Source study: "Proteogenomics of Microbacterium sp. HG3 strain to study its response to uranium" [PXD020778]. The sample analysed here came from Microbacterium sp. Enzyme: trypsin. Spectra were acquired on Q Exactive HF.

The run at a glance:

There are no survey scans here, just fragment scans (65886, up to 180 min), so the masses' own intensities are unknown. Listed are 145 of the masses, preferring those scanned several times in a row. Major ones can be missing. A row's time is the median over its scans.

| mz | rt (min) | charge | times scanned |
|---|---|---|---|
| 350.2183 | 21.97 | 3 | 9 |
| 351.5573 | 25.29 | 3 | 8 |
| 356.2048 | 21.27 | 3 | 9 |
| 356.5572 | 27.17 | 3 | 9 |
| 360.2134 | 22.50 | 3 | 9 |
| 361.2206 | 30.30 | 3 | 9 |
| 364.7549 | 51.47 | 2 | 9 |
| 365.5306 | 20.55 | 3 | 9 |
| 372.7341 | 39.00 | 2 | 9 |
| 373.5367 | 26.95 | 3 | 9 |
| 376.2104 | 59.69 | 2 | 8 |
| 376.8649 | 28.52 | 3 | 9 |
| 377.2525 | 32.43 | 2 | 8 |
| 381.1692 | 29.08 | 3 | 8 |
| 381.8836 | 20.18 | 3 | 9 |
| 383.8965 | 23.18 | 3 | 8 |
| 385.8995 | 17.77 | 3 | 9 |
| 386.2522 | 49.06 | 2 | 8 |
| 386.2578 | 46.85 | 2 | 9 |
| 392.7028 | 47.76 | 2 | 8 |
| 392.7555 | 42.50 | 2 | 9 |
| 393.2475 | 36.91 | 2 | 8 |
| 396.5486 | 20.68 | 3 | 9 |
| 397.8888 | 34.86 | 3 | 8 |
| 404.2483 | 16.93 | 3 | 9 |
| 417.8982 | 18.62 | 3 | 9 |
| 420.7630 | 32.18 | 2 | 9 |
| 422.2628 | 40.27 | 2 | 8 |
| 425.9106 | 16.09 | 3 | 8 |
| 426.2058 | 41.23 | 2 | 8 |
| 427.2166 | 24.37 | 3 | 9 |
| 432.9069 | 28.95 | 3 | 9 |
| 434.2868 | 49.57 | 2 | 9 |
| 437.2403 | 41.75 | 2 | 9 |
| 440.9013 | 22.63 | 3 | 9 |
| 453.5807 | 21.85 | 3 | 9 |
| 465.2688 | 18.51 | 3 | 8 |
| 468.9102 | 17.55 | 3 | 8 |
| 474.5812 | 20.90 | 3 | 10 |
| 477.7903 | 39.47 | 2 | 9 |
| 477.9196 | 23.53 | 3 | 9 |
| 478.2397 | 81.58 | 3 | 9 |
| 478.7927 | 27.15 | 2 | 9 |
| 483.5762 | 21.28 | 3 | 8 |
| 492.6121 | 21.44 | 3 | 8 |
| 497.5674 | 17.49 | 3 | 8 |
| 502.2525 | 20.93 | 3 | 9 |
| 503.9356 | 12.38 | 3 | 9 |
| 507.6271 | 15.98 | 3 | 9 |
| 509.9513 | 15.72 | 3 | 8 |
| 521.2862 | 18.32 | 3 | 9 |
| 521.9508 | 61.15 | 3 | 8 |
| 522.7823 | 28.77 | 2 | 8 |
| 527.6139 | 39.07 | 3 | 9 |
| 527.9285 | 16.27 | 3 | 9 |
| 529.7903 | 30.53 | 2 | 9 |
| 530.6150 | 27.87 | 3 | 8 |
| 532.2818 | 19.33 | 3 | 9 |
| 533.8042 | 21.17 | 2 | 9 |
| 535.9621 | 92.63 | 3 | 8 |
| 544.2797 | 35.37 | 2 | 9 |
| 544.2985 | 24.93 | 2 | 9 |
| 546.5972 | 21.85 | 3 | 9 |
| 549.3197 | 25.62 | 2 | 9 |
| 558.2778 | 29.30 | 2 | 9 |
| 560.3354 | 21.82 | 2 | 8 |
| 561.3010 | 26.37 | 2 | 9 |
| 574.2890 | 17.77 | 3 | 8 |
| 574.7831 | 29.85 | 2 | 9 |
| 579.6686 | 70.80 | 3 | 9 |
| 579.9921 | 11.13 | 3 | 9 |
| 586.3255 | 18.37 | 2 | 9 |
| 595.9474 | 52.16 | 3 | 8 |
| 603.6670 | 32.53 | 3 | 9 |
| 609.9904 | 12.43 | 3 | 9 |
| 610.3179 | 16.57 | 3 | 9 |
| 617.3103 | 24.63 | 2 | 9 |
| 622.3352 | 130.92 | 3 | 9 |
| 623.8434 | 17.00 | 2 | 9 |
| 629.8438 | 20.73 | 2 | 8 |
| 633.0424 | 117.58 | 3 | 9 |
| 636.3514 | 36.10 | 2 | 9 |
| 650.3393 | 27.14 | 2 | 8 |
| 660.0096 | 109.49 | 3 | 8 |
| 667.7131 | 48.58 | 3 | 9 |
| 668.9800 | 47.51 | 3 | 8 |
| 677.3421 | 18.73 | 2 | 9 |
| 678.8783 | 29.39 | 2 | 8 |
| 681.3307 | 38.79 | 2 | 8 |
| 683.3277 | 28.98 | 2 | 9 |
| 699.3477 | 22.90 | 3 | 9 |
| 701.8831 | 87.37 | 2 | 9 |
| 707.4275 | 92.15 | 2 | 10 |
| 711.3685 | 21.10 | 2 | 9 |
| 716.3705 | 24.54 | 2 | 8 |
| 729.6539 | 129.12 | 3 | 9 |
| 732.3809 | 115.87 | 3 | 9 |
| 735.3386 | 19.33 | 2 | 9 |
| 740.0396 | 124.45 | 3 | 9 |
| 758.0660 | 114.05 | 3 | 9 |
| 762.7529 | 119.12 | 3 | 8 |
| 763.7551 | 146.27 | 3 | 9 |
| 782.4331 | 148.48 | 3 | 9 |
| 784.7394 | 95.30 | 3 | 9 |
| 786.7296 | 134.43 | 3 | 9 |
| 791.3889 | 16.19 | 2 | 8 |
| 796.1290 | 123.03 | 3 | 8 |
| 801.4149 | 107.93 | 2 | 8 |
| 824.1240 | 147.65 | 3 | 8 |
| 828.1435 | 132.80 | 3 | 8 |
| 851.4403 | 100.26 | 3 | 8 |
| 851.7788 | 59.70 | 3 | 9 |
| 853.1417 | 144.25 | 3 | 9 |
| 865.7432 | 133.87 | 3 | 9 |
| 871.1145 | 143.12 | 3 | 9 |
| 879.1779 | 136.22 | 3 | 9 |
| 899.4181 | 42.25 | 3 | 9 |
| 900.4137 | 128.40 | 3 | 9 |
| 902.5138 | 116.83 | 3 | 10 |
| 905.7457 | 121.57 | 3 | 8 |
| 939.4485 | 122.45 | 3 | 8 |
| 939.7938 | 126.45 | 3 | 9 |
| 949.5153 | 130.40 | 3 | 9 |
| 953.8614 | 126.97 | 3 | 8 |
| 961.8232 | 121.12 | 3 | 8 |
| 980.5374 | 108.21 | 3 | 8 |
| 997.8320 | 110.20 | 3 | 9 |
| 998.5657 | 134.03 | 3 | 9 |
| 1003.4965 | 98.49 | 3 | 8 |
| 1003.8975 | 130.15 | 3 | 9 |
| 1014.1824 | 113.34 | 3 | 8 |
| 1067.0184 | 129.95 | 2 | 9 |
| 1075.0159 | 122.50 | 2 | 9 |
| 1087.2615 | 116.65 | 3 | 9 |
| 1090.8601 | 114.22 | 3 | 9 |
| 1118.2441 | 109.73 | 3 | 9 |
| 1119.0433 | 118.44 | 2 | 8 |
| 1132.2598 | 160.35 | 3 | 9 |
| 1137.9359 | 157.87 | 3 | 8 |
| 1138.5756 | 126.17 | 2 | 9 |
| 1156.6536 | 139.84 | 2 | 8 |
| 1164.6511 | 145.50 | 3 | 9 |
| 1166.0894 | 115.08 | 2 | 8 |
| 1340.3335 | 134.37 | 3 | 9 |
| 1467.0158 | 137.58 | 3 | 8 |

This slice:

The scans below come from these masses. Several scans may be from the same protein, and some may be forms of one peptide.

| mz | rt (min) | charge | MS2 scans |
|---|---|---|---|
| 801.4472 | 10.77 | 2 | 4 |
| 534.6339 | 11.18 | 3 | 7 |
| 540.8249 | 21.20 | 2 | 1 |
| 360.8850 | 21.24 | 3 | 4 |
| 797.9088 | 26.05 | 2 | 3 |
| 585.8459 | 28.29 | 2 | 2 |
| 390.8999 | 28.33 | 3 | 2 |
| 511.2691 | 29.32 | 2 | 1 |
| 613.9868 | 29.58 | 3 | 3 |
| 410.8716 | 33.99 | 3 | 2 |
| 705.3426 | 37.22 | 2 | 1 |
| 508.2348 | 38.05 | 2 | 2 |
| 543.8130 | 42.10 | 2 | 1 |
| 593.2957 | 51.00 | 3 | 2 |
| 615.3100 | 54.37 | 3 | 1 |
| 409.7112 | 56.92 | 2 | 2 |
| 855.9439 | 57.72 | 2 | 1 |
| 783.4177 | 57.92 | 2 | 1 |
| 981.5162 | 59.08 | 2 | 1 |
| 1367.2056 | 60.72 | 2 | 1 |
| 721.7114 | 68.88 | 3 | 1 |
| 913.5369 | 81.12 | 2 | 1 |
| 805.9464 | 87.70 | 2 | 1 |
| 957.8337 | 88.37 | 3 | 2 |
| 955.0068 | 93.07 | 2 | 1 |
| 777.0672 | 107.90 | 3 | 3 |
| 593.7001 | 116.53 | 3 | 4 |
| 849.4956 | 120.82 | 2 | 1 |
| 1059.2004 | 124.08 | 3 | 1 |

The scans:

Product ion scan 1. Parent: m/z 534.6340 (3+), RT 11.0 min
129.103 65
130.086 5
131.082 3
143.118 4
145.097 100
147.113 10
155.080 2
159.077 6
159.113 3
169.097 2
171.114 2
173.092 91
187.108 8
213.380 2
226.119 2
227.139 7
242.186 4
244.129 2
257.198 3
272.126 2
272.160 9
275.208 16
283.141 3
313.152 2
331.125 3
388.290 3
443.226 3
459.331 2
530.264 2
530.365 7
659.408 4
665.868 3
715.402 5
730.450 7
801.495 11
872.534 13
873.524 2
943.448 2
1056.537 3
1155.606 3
Peak identities: 147.113 -> y1 +K, 275.208 -> y2 +K, 388.290 -> y3 +L, 459.331 -> y4 +A, 530.365 -> y5 +A, 659.408 -> y6 +E, 730.450 -> y7 +A, 801.495 -> y8 +A, 872.534 -> y9 +A, 665.868 -> y14^2+, 715.402 -> y15^2+ +V, 173.092 -> b2 +TA, 272.160 -> b3 +V, 129.103 -> y1-H2O, 130.086 -> y1-NH3, 257.198 -> y2-H2O, 155.080 -> b2-H2O, 145.097 -> a2, 131.082 -> SA-CO internal, 143.118 -> AV-CO internal, 159.077 -> SA internal, 159.113 -> VS-CO internal, 169.097 -> VS-H2O internal, 171.114 -> AV internal, 187.108 -> VS internal, 242.186 -> LK internal, 244.129 -> DK internal, 272.126 -> AAE internal, 331.125 -> SAGD internal
Peptide: TAVSAGDKAAAEAALKK, 99%
Source protein: Small ribosomal subunit protein bS20 (rpsT, A0A4Y4B5S7, Microbacterium maritypicum)

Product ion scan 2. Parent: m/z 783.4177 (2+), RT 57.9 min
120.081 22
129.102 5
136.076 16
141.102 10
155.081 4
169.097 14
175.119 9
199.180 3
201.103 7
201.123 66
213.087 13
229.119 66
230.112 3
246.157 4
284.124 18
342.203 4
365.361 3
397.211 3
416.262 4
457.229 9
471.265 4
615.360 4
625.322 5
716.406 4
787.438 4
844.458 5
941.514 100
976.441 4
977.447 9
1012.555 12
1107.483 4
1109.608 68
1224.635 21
Peak identities: 175.119 -> y1 +R, 246.157 -> y2 +A, 416.262 -> y4 +GI, 615.360 -> y6 +AQ, 716.406 -> y7 +T, 787.438 -> y8 +A, 844.458 -> y9 +G, 941.514 -> y10 +P, 471.265 -> y10^2+, 1012.555 -> y11 +A, 1109.608 -> y12 +P, 1224.635 -> y13 +D, 229.119 -> b2 +DL, 342.203 -> b3 +I, 457.229 -> b4 +D, 625.322 -> b6 +PA, 201.123 -> a2, 141.102 -> PA-CO internal, 155.081 -> PG internal, 169.097 -> PA internal, 213.087 -> DP internal, 230.112 -> GAT internal, 284.124 -> DPA internal, 397.211 -> IDPA internal
Peptide: DLIDPAPGATAQGIAR, 99%

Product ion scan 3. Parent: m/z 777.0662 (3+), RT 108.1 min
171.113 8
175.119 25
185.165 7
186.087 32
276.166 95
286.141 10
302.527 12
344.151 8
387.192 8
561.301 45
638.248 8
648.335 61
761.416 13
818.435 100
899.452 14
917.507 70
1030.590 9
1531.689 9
Peak identities: 175.119 -> y1 +R, 276.166 -> y2 +T, 561.301 -> y5 +GID, 648.335 -> y6 +S, 761.416 -> y7 +I, 818.435 -> y8 +G, 917.507 -> y9 +V, 1030.590 -> y10 +I, 186.087 -> b2 +AN, 344.151 -> b4 +AS, 899.452 -> b9, 171.113 -> GI internal, 286.141 -> DGI internal
Peptide: ANASLDDVLVEDGIVGISGIDTR, 99%

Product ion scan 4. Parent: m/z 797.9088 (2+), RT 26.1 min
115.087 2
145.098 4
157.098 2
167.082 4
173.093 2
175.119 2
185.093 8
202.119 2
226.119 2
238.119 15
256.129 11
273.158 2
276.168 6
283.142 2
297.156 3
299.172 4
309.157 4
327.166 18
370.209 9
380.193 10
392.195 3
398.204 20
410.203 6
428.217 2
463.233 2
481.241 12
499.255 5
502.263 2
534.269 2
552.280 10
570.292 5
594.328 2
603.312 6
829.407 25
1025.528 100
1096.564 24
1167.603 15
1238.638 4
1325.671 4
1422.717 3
Peak identities: 175.119 -> y1 +R, 276.168 -> y2 +T, 502.263 -> y4 +PE, 603.312 -> y5 +T, 829.407 -> y7 +PE, 1025.528 -> y9 +PV, 1096.564 -> y10 +A, 1167.603 -> y11 +A, 1238.638 -> y12 +A, 1325.671 -> y13 +S, 1422.717 -> y14 +P, 173.093 -> b2 +TA, 428.217 -> b5 +PSA, 499.255 -> b6 +A, 570.292 -> b7 +A, 410.203 -> b5-H2O, 481.241 -> b6-H2O, 552.280 -> b7-H2O, 145.098 -> a2, 157.098 -> PS-CO internal, 167.082 -> PS-H2O internal, 185.093 -> PS internal, 238.119 -> APS-H2O internal, 256.129 -> APS internal, 327.166 -> APSA internal, 398.204 -> PSAAA internal
Peptide: TAPSAAAPVPETPETR, 99%

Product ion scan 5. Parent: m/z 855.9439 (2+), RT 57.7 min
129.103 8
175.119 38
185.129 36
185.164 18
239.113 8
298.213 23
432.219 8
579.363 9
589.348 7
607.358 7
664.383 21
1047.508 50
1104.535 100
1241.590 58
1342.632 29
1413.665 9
Peak identities: 175.119 -> y1 +R, 432.219 -> y4 +AAD, 1047.508 -> y9, 1104.535 -> y10 +G, 1241.590 -> y11 +H, 1342.632 -> y12 +T, 1413.665 -> y13 +A, 185.129 -> b2 +AL, 298.213 -> b3 +L, 607.358 -> b6 +ATH, 664.383 -> b7 +G, 589.348 -> b6-H2O, 579.363 -> a6, 239.113 -> TH internal
Peptide: ALLATHGPELFEAADR, 99%
Source protein: Homoserine dehydrogenase (F6W70_06435, A0AAD3ZZJ3, Microbacterium maritypicum)

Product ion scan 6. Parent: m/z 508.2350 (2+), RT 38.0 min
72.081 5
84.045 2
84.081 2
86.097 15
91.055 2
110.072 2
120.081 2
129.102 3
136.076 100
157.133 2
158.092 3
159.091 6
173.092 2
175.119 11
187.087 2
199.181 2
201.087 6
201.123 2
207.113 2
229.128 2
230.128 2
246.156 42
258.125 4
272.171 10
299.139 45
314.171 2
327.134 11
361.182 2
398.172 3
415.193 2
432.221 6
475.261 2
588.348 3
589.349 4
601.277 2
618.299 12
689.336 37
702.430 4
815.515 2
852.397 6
Peak identities: 175.119 -> y1 +R, 246.156 -> y2 +A, 361.182 -> y3 +D, 432.221 -> y4 +A, 618.299 -> y5 +W, 689.336 -> y6 +A, 852.397 -> y7 +Y, 327.134 -> b2 +YY, 398.172 -> b3 +A, 158.092 -> y1-NH3, 229.128 -> y2-NH3, 415.193 -> y4-NH3, 601.277 -> y5-NH3, 299.139 -> a2, 230.128 -> AW-CO internal, 258.125 -> AW internal, 136.076 -> imm(Y), 159.091 -> imm(W)
Peptide: YYAWADAR, 99%

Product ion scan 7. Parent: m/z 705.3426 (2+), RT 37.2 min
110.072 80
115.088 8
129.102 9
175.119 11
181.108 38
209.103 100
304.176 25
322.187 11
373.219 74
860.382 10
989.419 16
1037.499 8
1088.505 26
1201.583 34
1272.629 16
Peak identities: 175.119 -> y1 +R, 373.219 -> y3 +PT, 860.382 -> y7, 1088.505 -> y9 +VE, 1201.583 -> y10 +L, 1272.629 -> y11 +A, 209.103 -> b2 +HA, 322.187 -> b3 +L, 304.176 -> b3-H2O, 181.108 -> a2, 110.072 -> imm(H)
Peptide: HALVEGEWDPTR, 99%
Source protein: ATP-dependent RNA helicase HrpA (hrpA, A0ACD4B3C7, Microbacterium maritypicum)

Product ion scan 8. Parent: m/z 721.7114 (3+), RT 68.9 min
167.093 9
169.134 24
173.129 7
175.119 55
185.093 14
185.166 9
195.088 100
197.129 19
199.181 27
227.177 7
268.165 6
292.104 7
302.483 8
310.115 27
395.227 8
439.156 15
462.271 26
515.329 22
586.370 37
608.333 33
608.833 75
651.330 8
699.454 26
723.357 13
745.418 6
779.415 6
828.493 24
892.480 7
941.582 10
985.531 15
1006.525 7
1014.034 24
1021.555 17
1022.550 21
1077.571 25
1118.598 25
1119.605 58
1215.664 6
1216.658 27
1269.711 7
Peak identities: 175.119 -> y1 +R, 515.329 -> y5, 586.370 -> y6 +A, 699.454 -> y7 +L, 828.493 -> y8 +E, 941.582 -> y9 +L, 1269.711 -> y13, 195.088 -> b2 +HG, 310.115 -> b3 +D, 439.156 -> b4 +E, 292.104 -> b3-H2O, 167.093 -> a2
Peptide: HGDELADRAGAELELAGIAVR, 99%
Source protein: Homoserine dehydrogenase (F6W70_06435, A0AAD3ZZJ3, Microbacterium maritypicum)

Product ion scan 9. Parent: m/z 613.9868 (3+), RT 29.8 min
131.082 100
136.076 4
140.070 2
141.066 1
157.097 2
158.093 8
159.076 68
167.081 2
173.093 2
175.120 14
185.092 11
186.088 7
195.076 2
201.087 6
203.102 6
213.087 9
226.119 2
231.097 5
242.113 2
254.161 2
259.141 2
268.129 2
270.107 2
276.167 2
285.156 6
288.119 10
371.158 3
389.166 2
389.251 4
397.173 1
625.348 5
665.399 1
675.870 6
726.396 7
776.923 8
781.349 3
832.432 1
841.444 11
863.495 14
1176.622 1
Peak identities: 175.120 -> y1 +R, 276.167 -> y2 +T, 389.251 -> y3 +L, 665.399 -> y5 +YI, 863.495 -> y7 +PT, 625.348 -> y10^2+ +TER, 675.870 -> y11^2+ +T, 726.396 -> y12^2+ +T, 776.923 -> y13^2+ +T, 841.444 -> y14^2+ +E, 159.076 -> b2 +SA, 288.119 -> b3 +E, 389.166 -> b4 +T, 158.093 -> y1-NH3, 259.141 -> y2-NH3, 832.432 -> y14-H2O^2+, 141.066 -> b2-H2O, 270.107 -> b3-H2O, 371.158 -> b4-H2O, 131.082 -> a2, 173.093 -> AE-CO internal, 185.092 -> TT-H2O internal, 201.087 -> AE internal, 203.102 -> TT internal, 213.087 -> ET-H2O internal, 231.097 -> ET internal, 254.161 -> RP internal, 136.076 -> imm(Y)
Peptide: SAETTTTERPTYILTR, 99%

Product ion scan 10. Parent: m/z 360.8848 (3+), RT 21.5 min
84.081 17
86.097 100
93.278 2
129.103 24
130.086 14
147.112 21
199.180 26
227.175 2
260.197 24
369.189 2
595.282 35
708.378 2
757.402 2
Peak identities: 147.112 -> y1 +K, 260.197 -> y2 +L, 227.175 -> b2 +IL, 129.103 -> y1-H2O, 130.086 -> y1-NH3, 199.180 -> a2, 369.189 -> RPD internal, 595.282 -> PERPD internal, 84.081 -> imm(K-NH3), 86.097 -> imm(L/I)
Peptide: ILPERPDLK, 90%
Source protein: ATP-dependent RNA helicase HrpA (hrpA, A0ACD4B3C7, Microbacterium maritypicum)

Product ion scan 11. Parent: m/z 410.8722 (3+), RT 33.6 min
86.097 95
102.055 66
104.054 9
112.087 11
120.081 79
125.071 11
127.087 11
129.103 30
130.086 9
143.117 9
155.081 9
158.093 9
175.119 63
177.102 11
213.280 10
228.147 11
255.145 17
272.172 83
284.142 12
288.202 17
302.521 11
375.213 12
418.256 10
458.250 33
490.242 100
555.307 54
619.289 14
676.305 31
Peak identities: 175.119 -> y1 +R, 272.172 -> y2 +P, 458.250 -> y3 +W, 555.307 -> y4 +P, 228.147 -> b2 +RA, 375.213 -> b3 +F, 490.242 -> b4 +D, 619.289 -> b5 +E, 676.305 -> b6 +G, 158.093 -> y1-NH3, 255.145 -> y2-NH3, 127.087 -> GP-CO internal, 155.081 -> GP internal, 284.142 -> PW internal, 102.055 -> imm(E), 112.087 -> imm(R-NH3), 120.081 -> imm(F)
Peptide: RAFDEGPWPR, 99%
Source protein: Betaine-aldehyde dehydrogenase (NS220_11370, A0A147EW87, Microbacterium testaceum)

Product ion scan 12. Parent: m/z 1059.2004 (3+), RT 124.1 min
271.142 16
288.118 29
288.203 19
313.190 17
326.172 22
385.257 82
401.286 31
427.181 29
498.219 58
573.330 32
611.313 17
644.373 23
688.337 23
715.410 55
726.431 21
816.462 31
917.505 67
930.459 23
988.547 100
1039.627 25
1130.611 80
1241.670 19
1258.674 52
Peak identities: 288.203 -> y2 +IR, 401.286 -> y3 +L, 573.330 -> y5 +GD, 644.373 -> y6 +A, 715.410 -> y7 +A, 816.462 -> y8 +T, 917.505 -> y9 +T, 988.547 -> y10 +A, 1130.611 -> y12 +AA, 1258.674 -> y13 +Q, 930.459 -> b8, 271.142 -> AQA internal, 326.172 -> PLD internal
Peptide: LEPLDQAYATTEDAQASLQAAATTAAGDLIR, 90%

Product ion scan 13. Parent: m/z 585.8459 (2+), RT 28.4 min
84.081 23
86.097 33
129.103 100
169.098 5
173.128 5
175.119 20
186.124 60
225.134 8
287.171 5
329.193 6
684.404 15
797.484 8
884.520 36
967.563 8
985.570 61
Peak identities: 175.119 -> y1 +R, 329.193 -> y3 +GP, 684.404 -> y6 +ELL, 797.484 -> y7 +I, 884.520 -> y8 +S, 985.570 -> y9 +T, 186.124 -> b2 +GK, 287.171 -> b3 +T, 967.563 -> y9-H2O, 169.098 -> b2-NH3, 84.081 -> imm(K-NH3), 86.097 -> imm(L/I)
Peptide: GKTSIELLGPR, 99%

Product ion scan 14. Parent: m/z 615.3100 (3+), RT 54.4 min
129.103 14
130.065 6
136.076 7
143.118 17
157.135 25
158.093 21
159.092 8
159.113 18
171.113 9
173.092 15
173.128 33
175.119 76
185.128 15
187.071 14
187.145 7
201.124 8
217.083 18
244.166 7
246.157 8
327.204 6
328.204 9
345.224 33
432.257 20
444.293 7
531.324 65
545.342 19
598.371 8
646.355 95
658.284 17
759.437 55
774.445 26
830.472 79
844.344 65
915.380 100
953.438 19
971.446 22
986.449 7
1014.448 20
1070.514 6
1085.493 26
Peak identities: 175.119 -> y1 +R, 246.157 -> y2 +A, 345.224 -> y3 +V, 444.293 -> y4 +V, 531.324 -> y5 +S, 646.355 -> y6 +D, 759.437 -> y7 +L, 830.472 -> y8 +A, 658.284 -> b6, 844.344 -> b8 +AD, 915.380 -> b9 +A, 1014.448 -> b10 +V, 1085.493 -> b11 +A, 158.093 -> y1-NH3, 986.449 -> a10, 143.118 -> AV-CO internal, 157.135 -> AL-CO internal, 171.113 -> AV internal, 185.128 -> AL internal, 187.071 -> DA internal
Peptide: GDRVDDADAVALDSVVAR, 99%

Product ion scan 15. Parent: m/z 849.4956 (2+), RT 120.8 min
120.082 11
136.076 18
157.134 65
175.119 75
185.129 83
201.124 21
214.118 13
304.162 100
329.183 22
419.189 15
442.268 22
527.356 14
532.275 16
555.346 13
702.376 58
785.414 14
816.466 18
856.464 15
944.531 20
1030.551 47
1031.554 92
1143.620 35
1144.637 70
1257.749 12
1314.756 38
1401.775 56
Peak identities: 175.119 -> y1 +R, 304.162 -> y2 +E, 419.189 -> y3 +D, 532.275 -> y4 +L, 702.376 -> y6 +GI, 1030.551 -> y9 +SQI, 1143.620 -> y10 +L, 185.129 -> b2 +AL, 442.268 -> b5 +LSG, 555.346 -> b6 +L, 157.134 -> a2, 527.356 -> a6, 201.124 -> LS internal, 329.183 -> LSQ internal
Peptide: ALLSGLLSQIGILDER, 85%; SLLAGLLSQIGILDER, 10%
Source protein: ATP-dependent RNA helicase HrpA (hrpA, A0ACD4B3C7, Microbacterium maritypicum)

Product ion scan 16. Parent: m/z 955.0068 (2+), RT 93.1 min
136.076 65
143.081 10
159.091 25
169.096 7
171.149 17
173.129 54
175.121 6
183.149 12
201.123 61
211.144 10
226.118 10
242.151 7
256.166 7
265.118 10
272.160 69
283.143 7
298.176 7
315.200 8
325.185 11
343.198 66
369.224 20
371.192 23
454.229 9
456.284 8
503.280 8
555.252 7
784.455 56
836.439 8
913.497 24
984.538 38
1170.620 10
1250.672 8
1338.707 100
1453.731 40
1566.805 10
Peak identities: 503.280 -> y5, 784.455 -> y8 +PLA, 913.497 -> y9 +E, 984.538 -> y10 +A, 1170.620 -> y11 +W, 1338.707 -> y13 +PA, 1453.731 -> y14 +D, 1566.805 -> y15 +I, 201.123 -> b2 +TV, 272.160 -> b3 +A, 343.198 -> b4 +A, 456.284 -> b5 +I, 325.185 -> b4-H2O, 173.129 -> a2, 315.200 -> a4, 143.081 -> AA internal, 169.096 -> PA internal, 183.149 -> PL-CO internal, 211.144 -> PL internal, 242.151 -> VAA internal, 256.166 -> AAI internal, 371.192 -> AAID internal, 454.229 -> PLAGD internal, 555.252 -> PAWAE internal, 159.091 -> imm(W)
Peptide: TVAAIDPAWAEPLAGDLAK, 99%
Source protein: ATP-dependent RNA helicase HrpA (hrpA, A0ACD4B3C7, Microbacterium maritypicum)

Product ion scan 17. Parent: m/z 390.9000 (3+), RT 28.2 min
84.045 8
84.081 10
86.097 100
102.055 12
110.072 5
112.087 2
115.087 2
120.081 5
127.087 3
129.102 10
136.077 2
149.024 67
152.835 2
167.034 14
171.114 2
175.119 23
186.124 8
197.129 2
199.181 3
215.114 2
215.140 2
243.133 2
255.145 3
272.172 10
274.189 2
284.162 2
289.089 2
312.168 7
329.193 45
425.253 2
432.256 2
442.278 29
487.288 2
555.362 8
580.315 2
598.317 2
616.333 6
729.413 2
Same neutral mass as scan 13, at another charge and at about the same time. Shared peaks include scan 13's b2, y1 and y3.
Peak identities: 175.119 -> y1 +R, 272.172 -> y2 +P, 329.193 -> y3 +G, 442.278 -> y4 +L, 555.362 -> y5 +L, 186.124 -> b2 +GK, 487.288 -> b5 +TSI, 616.333 -> b6 +E, 729.413 -> b7 +L, 255.145 -> y2-NH3, 312.168 -> y3-NH3, 425.253 -> y4-NH3, 598.317 -> b6-H2O, 171.114 -> LG internal, 215.140 -> IE-CO internal, 243.133 -> IE internal, 84.045 -> imm(E-H2O), 84.081 -> imm(K-NH3), 86.097 -> imm(L/I), 102.055 -> imm(E), 112.087 -> imm(R-NH3)
Peptide: GKTSIELLGPR, 99%

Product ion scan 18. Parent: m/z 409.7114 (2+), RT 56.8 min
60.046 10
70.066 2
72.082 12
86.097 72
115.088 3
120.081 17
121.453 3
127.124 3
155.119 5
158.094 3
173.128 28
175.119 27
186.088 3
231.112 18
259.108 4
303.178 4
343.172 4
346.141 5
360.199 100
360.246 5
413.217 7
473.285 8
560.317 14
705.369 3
Peak identities: 175.119 -> y1 +R, 303.178 -> y2 +Q, 360.199 -> y3 +G, 473.285 -> y4 +I, 560.317 -> y5 +S, 259.108 -> b2 +(pyro)-QF, 346.141 -> b3 +S, 158.094 -> y1-NH3, 343.172 -> y3-NH3, 231.112 -> a2, 186.088 -> GQ internal, 60.046 -> imm(S), 86.097 -> imm(L/I), 120.081 -> imm(F)
Peptide: (pyro)-QFSIGQR, 99%

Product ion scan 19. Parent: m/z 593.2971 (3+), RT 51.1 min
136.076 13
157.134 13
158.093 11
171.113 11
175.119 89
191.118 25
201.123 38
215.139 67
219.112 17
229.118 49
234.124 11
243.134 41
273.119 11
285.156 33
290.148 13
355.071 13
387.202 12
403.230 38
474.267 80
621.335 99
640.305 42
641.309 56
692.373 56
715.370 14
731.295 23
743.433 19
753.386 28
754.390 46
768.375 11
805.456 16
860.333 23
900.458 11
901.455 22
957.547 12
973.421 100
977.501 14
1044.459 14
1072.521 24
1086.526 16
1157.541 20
Peak identities: 175.119 -> y1 +R, 290.148 -> y2 +D, 403.230 -> y3 +I, 474.267 -> y4 +A, 621.335 -> y5 +F, 692.373 -> y6 +A, 805.456 -> y7 +L, 977.501 -> y9 +GD, 768.375 -> y14^2+, 243.134 -> b2 +IE, 973.421 -> b9, 1157.541 -> b11 +LA, 158.093 -> y1-NH3, 273.119 -> y2-NH3, 215.139 -> a2, 191.118 -> AF-CO internal, 201.123 -> DL-CO internal, 219.112 -> AF internal, 229.118 -> DL internal
Peptide: IEEGRTDGDLAFAIDR, 60%; IEDGRTEGDLAFAIDR, 30%
Source protein: Phosphate-binding protein (pstS, A0AAD3ZZ15, Microbacterium maritypicum), if the peptide is right

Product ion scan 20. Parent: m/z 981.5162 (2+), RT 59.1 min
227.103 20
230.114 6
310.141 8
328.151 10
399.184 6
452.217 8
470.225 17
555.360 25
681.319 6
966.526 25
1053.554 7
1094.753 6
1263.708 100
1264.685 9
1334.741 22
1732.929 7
Peak identities: 555.360 -> y5, 966.526 -> y10, 1053.554 -> y11 +S, 1263.708 -> y13 +PL, 1334.741 -> y14 +A, 1732.929 -> y18, 230.114 -> b2 +TQ, 310.141 -> b3-NH3, 681.319 -> b7-H2O, 227.103 -> PE internal, 328.151 -> PET internal, 399.184 -> PETA internal, 470.225 -> PETAA internal
Peptide: TQPETAAPLSPAGADLPAVR, 90%

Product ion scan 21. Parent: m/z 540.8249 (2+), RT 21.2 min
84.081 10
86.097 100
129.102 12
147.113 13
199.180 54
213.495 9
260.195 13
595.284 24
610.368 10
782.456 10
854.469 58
Peak identities: 147.113 -> y1 +K, 260.195 -> y2 +L, 854.469 -> y7, 129.102 -> y1-H2O, 610.368 -> y5-H2O, 199.180 -> a2, 595.284 -> PERPD internal, 84.081 -> imm(K-NH3), 86.097 -> imm(L/I)
Peptide: ILPERPDLK, 90%
Source protein: ATP-dependent RNA helicase HrpA (hrpA, A0ACD4B3C7, Microbacterium maritypicum)

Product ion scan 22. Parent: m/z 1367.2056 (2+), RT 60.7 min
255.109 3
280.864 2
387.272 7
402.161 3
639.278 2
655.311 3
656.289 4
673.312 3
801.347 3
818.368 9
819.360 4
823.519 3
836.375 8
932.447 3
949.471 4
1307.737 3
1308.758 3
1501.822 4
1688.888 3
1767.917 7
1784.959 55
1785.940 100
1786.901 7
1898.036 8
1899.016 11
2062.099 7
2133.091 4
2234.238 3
Peak identities: 387.272 -> y3 +LVR, 823.519 -> y7, 1307.737 -> y11, 1501.822 -> y13 +GH, 1784.959 -> y16 +PGE, 1898.036 -> y17 +I, 402.161 -> b4, 673.312 -> b7 +VTA, 836.375 -> b8 +Y, 949.471 -> b9 +I, 1767.917 -> y16-NH3, 255.109 -> b3-H2O, 655.311 -> b7-H2O, 656.289 -> b7-NH3, 818.368 -> b8-H2O, 819.360 -> b8-NH3, 932.447 -> b9-NH3
Peptide: NGTEVTAYIPGEGHNLQEHSLVLVR, 90%
Source protein: Small ribosomal subunit protein uS12 (rpsL, A0A147F007, Microbacterium testaceum)

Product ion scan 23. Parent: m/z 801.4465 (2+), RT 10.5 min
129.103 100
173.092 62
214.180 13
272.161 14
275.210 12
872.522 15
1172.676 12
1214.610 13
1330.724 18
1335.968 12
Same neutral mass as scan 1, in a different charge state. Recurring here: that scan's b2, b3, y2 and y9.
Peak identities: 275.210 -> y2 +KK, 872.522 -> y9, 1172.676 -> y12 +GDK, 1330.724 -> y14 +SA, 173.092 -> b2 +TA, 272.161 -> b3 +V, 1214.610 -> b14, 129.103 -> y1-H2O
Peptide: TAVSAGDKAAAEAALKK, 90%
Source protein: Small ribosomal subunit protein bS20 (rpsT, A0A4Y4B5S7, Microbacterium maritypicum)

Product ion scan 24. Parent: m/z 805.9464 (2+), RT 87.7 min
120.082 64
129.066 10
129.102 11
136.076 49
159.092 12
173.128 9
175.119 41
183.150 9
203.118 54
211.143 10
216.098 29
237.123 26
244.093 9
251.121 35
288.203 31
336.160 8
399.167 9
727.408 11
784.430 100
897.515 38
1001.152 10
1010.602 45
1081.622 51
Peak identities: 175.119 -> y1 +R, 288.203 -> y2 +I, 727.408 -> y6, 784.430 -> y7 +G, 897.515 -> y8 +L, 1010.602 -> y9 +L, 216.098 -> b2 +SQ, 183.150 -> PL-CO internal, 211.143 -> PL internal
Peptide: SQNSLALLGPLNDIR, 99%
Source protein: ATP-dependent RNA helicase HrpA (hrpA, A0ACD4B3C7, Microbacterium maritypicum)

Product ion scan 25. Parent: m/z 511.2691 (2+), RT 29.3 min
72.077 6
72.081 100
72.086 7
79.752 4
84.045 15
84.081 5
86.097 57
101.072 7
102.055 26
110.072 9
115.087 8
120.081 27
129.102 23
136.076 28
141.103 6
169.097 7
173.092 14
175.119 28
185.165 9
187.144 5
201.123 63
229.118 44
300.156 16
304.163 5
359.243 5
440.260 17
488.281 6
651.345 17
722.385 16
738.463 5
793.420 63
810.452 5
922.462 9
Peak identities: 175.119 -> y1 +R, 359.243 -> y3 +LA, 488.281 -> y4 +E, 651.345 -> y5 +Y, 722.385 -> y6 +A, 793.420 -> y7 +A, 922.462 -> y8 +E, 229.118 -> b2 +VE, 300.156 -> b3 +A, 201.123 -> a2, 72.081 -> imm(V), 84.045 -> imm(E-H2O), 86.097 -> imm(L/I), 102.055 -> imm(E), 136.076 -> imm(Y)
Peptide: VEAAYELAR, 99%

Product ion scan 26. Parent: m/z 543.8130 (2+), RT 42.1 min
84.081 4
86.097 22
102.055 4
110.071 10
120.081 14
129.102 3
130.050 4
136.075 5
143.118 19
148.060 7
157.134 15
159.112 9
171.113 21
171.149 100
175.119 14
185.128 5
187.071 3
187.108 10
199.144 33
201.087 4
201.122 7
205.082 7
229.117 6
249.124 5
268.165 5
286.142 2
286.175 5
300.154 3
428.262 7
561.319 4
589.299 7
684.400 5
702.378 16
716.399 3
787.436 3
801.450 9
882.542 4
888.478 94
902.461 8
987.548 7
Peak identities: 148.060 -> y1 +E, 205.082 -> y2 +G, 589.299 -> y5 +RVE, 702.378 -> y6 +L, 801.450 -> y7 +V, 888.478 -> y8 +S, 987.548 -> y9 +V, 199.144 -> b2 +VV, 286.175 -> b3 +S, 882.542 -> b8, 130.050 -> y1-H2O, 187.071 -> y2-H2O, 286.142 -> y5-H2O^2+, 268.165 -> b3-H2O, 171.149 -> a2, 159.112 -> VS-CO internal, 187.108 -> VS internal, 201.122 -> VE-CO internal, 229.117 -> VE internal, 86.097 -> imm(L/I), 102.055 -> imm(E)
Peptide: VVSVLRVEGE, 99%
Source protein: Homoserine dehydrogenase (F6W70_06435, A0AAD3ZZJ3, Microbacterium maritypicum)

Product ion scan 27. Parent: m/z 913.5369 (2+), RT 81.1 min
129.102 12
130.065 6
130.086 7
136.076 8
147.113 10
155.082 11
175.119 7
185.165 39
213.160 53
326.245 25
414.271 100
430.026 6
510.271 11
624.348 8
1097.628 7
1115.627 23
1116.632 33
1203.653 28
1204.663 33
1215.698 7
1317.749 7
Peak identities: 147.113 -> y1 +K, 414.271 -> y4 +PGI, 1115.627 -> y11, 213.160 -> b2 +VI, 326.245 -> b3 +L, 129.102 -> y1-H2O, 130.086 -> y1-NH3, 1097.628 -> y11-H2O, 185.165 -> a2, 155.082 -> PG internal
Peptide: VILATNVAETSLTVPGIK, 90%
Source protein: ATP-dependent RNA helicase HrpA (hrpA, A0ACD4B3C7, Microbacterium maritypicum)

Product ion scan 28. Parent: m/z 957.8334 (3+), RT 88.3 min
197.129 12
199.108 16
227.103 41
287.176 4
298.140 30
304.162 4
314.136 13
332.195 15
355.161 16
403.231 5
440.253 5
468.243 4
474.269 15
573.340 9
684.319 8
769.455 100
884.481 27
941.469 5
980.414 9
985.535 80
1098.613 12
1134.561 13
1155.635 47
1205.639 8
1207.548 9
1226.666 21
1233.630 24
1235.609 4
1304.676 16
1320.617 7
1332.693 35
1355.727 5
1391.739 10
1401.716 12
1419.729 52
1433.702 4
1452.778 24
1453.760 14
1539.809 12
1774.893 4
Peak identities: 304.162 -> y2 +ER, 403.231 -> y3 +V, 474.269 -> y4 +A, 573.340 -> y5 +V, 287.176 -> y5^2+, 769.455 -> y7 +PV, 884.481 -> y8 +D, 985.535 -> y9 +T, 1098.613 -> y10 +I, 1155.635 -> y11 +G, 1226.666 -> y12 +A, 1355.727 -> y13 +E, 1452.778 -> y14 +P, 1539.809 -> y15 +S, 332.195 -> b3 +IAF, 1134.561 -> b10, 1233.630 -> b11 +V, 1332.693 -> b12 +V, 1419.729 -> b13 +S, 1401.716 -> b13-H2O, 1205.639 -> a11, 1391.739 -> a13, 197.129 -> PV internal, 199.108 -> PE-CO internal, 227.103 -> PE internal, 298.140 -> PEA internal, 314.136 -> SPE internal, 355.161 -> PEAG internal, 468.243 -> PEAGI internal
Peptide: IAFFPDRAESVVSPEAGITDPVVAVER, 99%
Another precursor seems to contribute: EGVPVIINLSQMSDADAR/2 at m/z 957.98, with 980.414 -> y9, 1207.548 -> y11, 1320.617 -> y12, 1433.702 -> y13

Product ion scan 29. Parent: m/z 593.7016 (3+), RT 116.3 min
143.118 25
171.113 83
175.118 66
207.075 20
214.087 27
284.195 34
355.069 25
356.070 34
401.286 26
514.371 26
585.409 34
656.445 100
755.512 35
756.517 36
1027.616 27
Peak identities: 175.118 -> y1 +R, 401.286 -> y3 +LL, 514.371 -> y4 +L, 585.409 -> y5 +A, 656.445 -> y6 +A, 755.512 -> y7 +V, 1027.616 -> y10 +GSQ, 171.113 -> b2 +VA, 284.195 -> b3 +L, 143.118 -> a2
Peptide: VALLGAGAVGSQVAALLLR, 99%
Source protein: Homoserine dehydrogenase (F6W70_06435, A0AAD3ZZJ3, Microbacterium maritypicum)

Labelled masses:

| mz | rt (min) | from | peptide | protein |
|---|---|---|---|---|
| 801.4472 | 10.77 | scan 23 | TAVSAGDKAAAEAALKK | rpsT |
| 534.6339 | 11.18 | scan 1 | TAVSAGDKAAAEAALKK | rpsT |
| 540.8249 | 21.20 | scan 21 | ILPERPDLK | hrpA |
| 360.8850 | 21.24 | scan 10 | ILPERPDLK | hrpA |
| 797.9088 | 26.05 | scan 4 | TAPSAAAPVPETPETR | - |
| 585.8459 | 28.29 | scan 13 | GKTSIELLGPR | - |
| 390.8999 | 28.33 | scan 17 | GKTSIELLGPR | - |
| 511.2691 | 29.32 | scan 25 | VEAAYELAR | - |
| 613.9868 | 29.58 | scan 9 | SAETTTTERPTYILTR | - |
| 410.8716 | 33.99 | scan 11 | RAFDEGPWPR | Betaine-aldehyde dehydrogenase (A0A147EW87) |
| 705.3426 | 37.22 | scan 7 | HALVEGEWDPTR | hrpA |
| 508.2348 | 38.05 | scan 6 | YYAWADAR | - |
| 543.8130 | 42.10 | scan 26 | VVSVLRVEGE | Homoserine dehydrogenase (A0AAD3ZZJ3) |
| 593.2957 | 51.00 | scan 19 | IEEGRTDGDLAFAIDR (uncertain) | pstS, if the peptide is right |
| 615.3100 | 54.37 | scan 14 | GDRVDDADAVALDSVVAR | - |
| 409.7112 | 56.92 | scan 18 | (pyro)-QFSIGQR | - |
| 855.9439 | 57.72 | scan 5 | ALLATHGPELFEAADR | Homoserine dehydrogenase (A0AAD3ZZJ3) |
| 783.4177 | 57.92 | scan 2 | DLIDPAPGATAQGIAR | - |
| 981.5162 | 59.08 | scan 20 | TQPETAAPLSPAGADLPAVR | - |
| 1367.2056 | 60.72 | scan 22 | NGTEVTAYIPGEGHNLQEHSLVLVR | rpsL |
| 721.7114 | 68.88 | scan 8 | HGDELADRAGAELELAGIAVR | Homoserine dehydrogenase (A0AAD3ZZJ3) |
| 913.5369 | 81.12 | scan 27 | VILATNVAETSLTVPGIK | hrpA |
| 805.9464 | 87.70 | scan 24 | SQNSLALLGPLNDIR | hrpA |
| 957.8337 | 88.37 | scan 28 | IAFFPDRAESVVSPEAGITDPVVAVER | - |
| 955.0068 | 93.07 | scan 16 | TVAAIDPAWAEPLAGDLAK | hrpA |
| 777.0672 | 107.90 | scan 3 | ANASLDDVLVEDGIVGISGIDTR | - |
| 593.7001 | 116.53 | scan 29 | VALLGAGAVGSQVAALLLR | Homoserine dehydrogenase (A0AAD3ZZJ3) |
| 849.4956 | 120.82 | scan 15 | ALLSGLLSQIGILDER | hrpA |
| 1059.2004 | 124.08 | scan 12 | LEPLDQAYATTEDAQASLQAAATTAAGDLIR | - |

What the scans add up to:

- Scans 5, 8, 26 and 29: 4 peptides of Homoserine dehydrogenase (F6W70_06435, A0AAD3ZZJ3, Microbacterium maritypicum). These scans cover residues 9-48, 107-122 and 425-434 of its 434 residues.
- Scans 7, 10, 15, 16, 21, 24 and 27: 6 peptides of ATP-dependent RNA helicase HrpA (hrpA, A0ACD4B3C7, Microbacterium maritypicum). These scans cover residues 148-156, 293-310, 585-600, 661-679, 730-741 and 1190-1204 of its 1316 residues.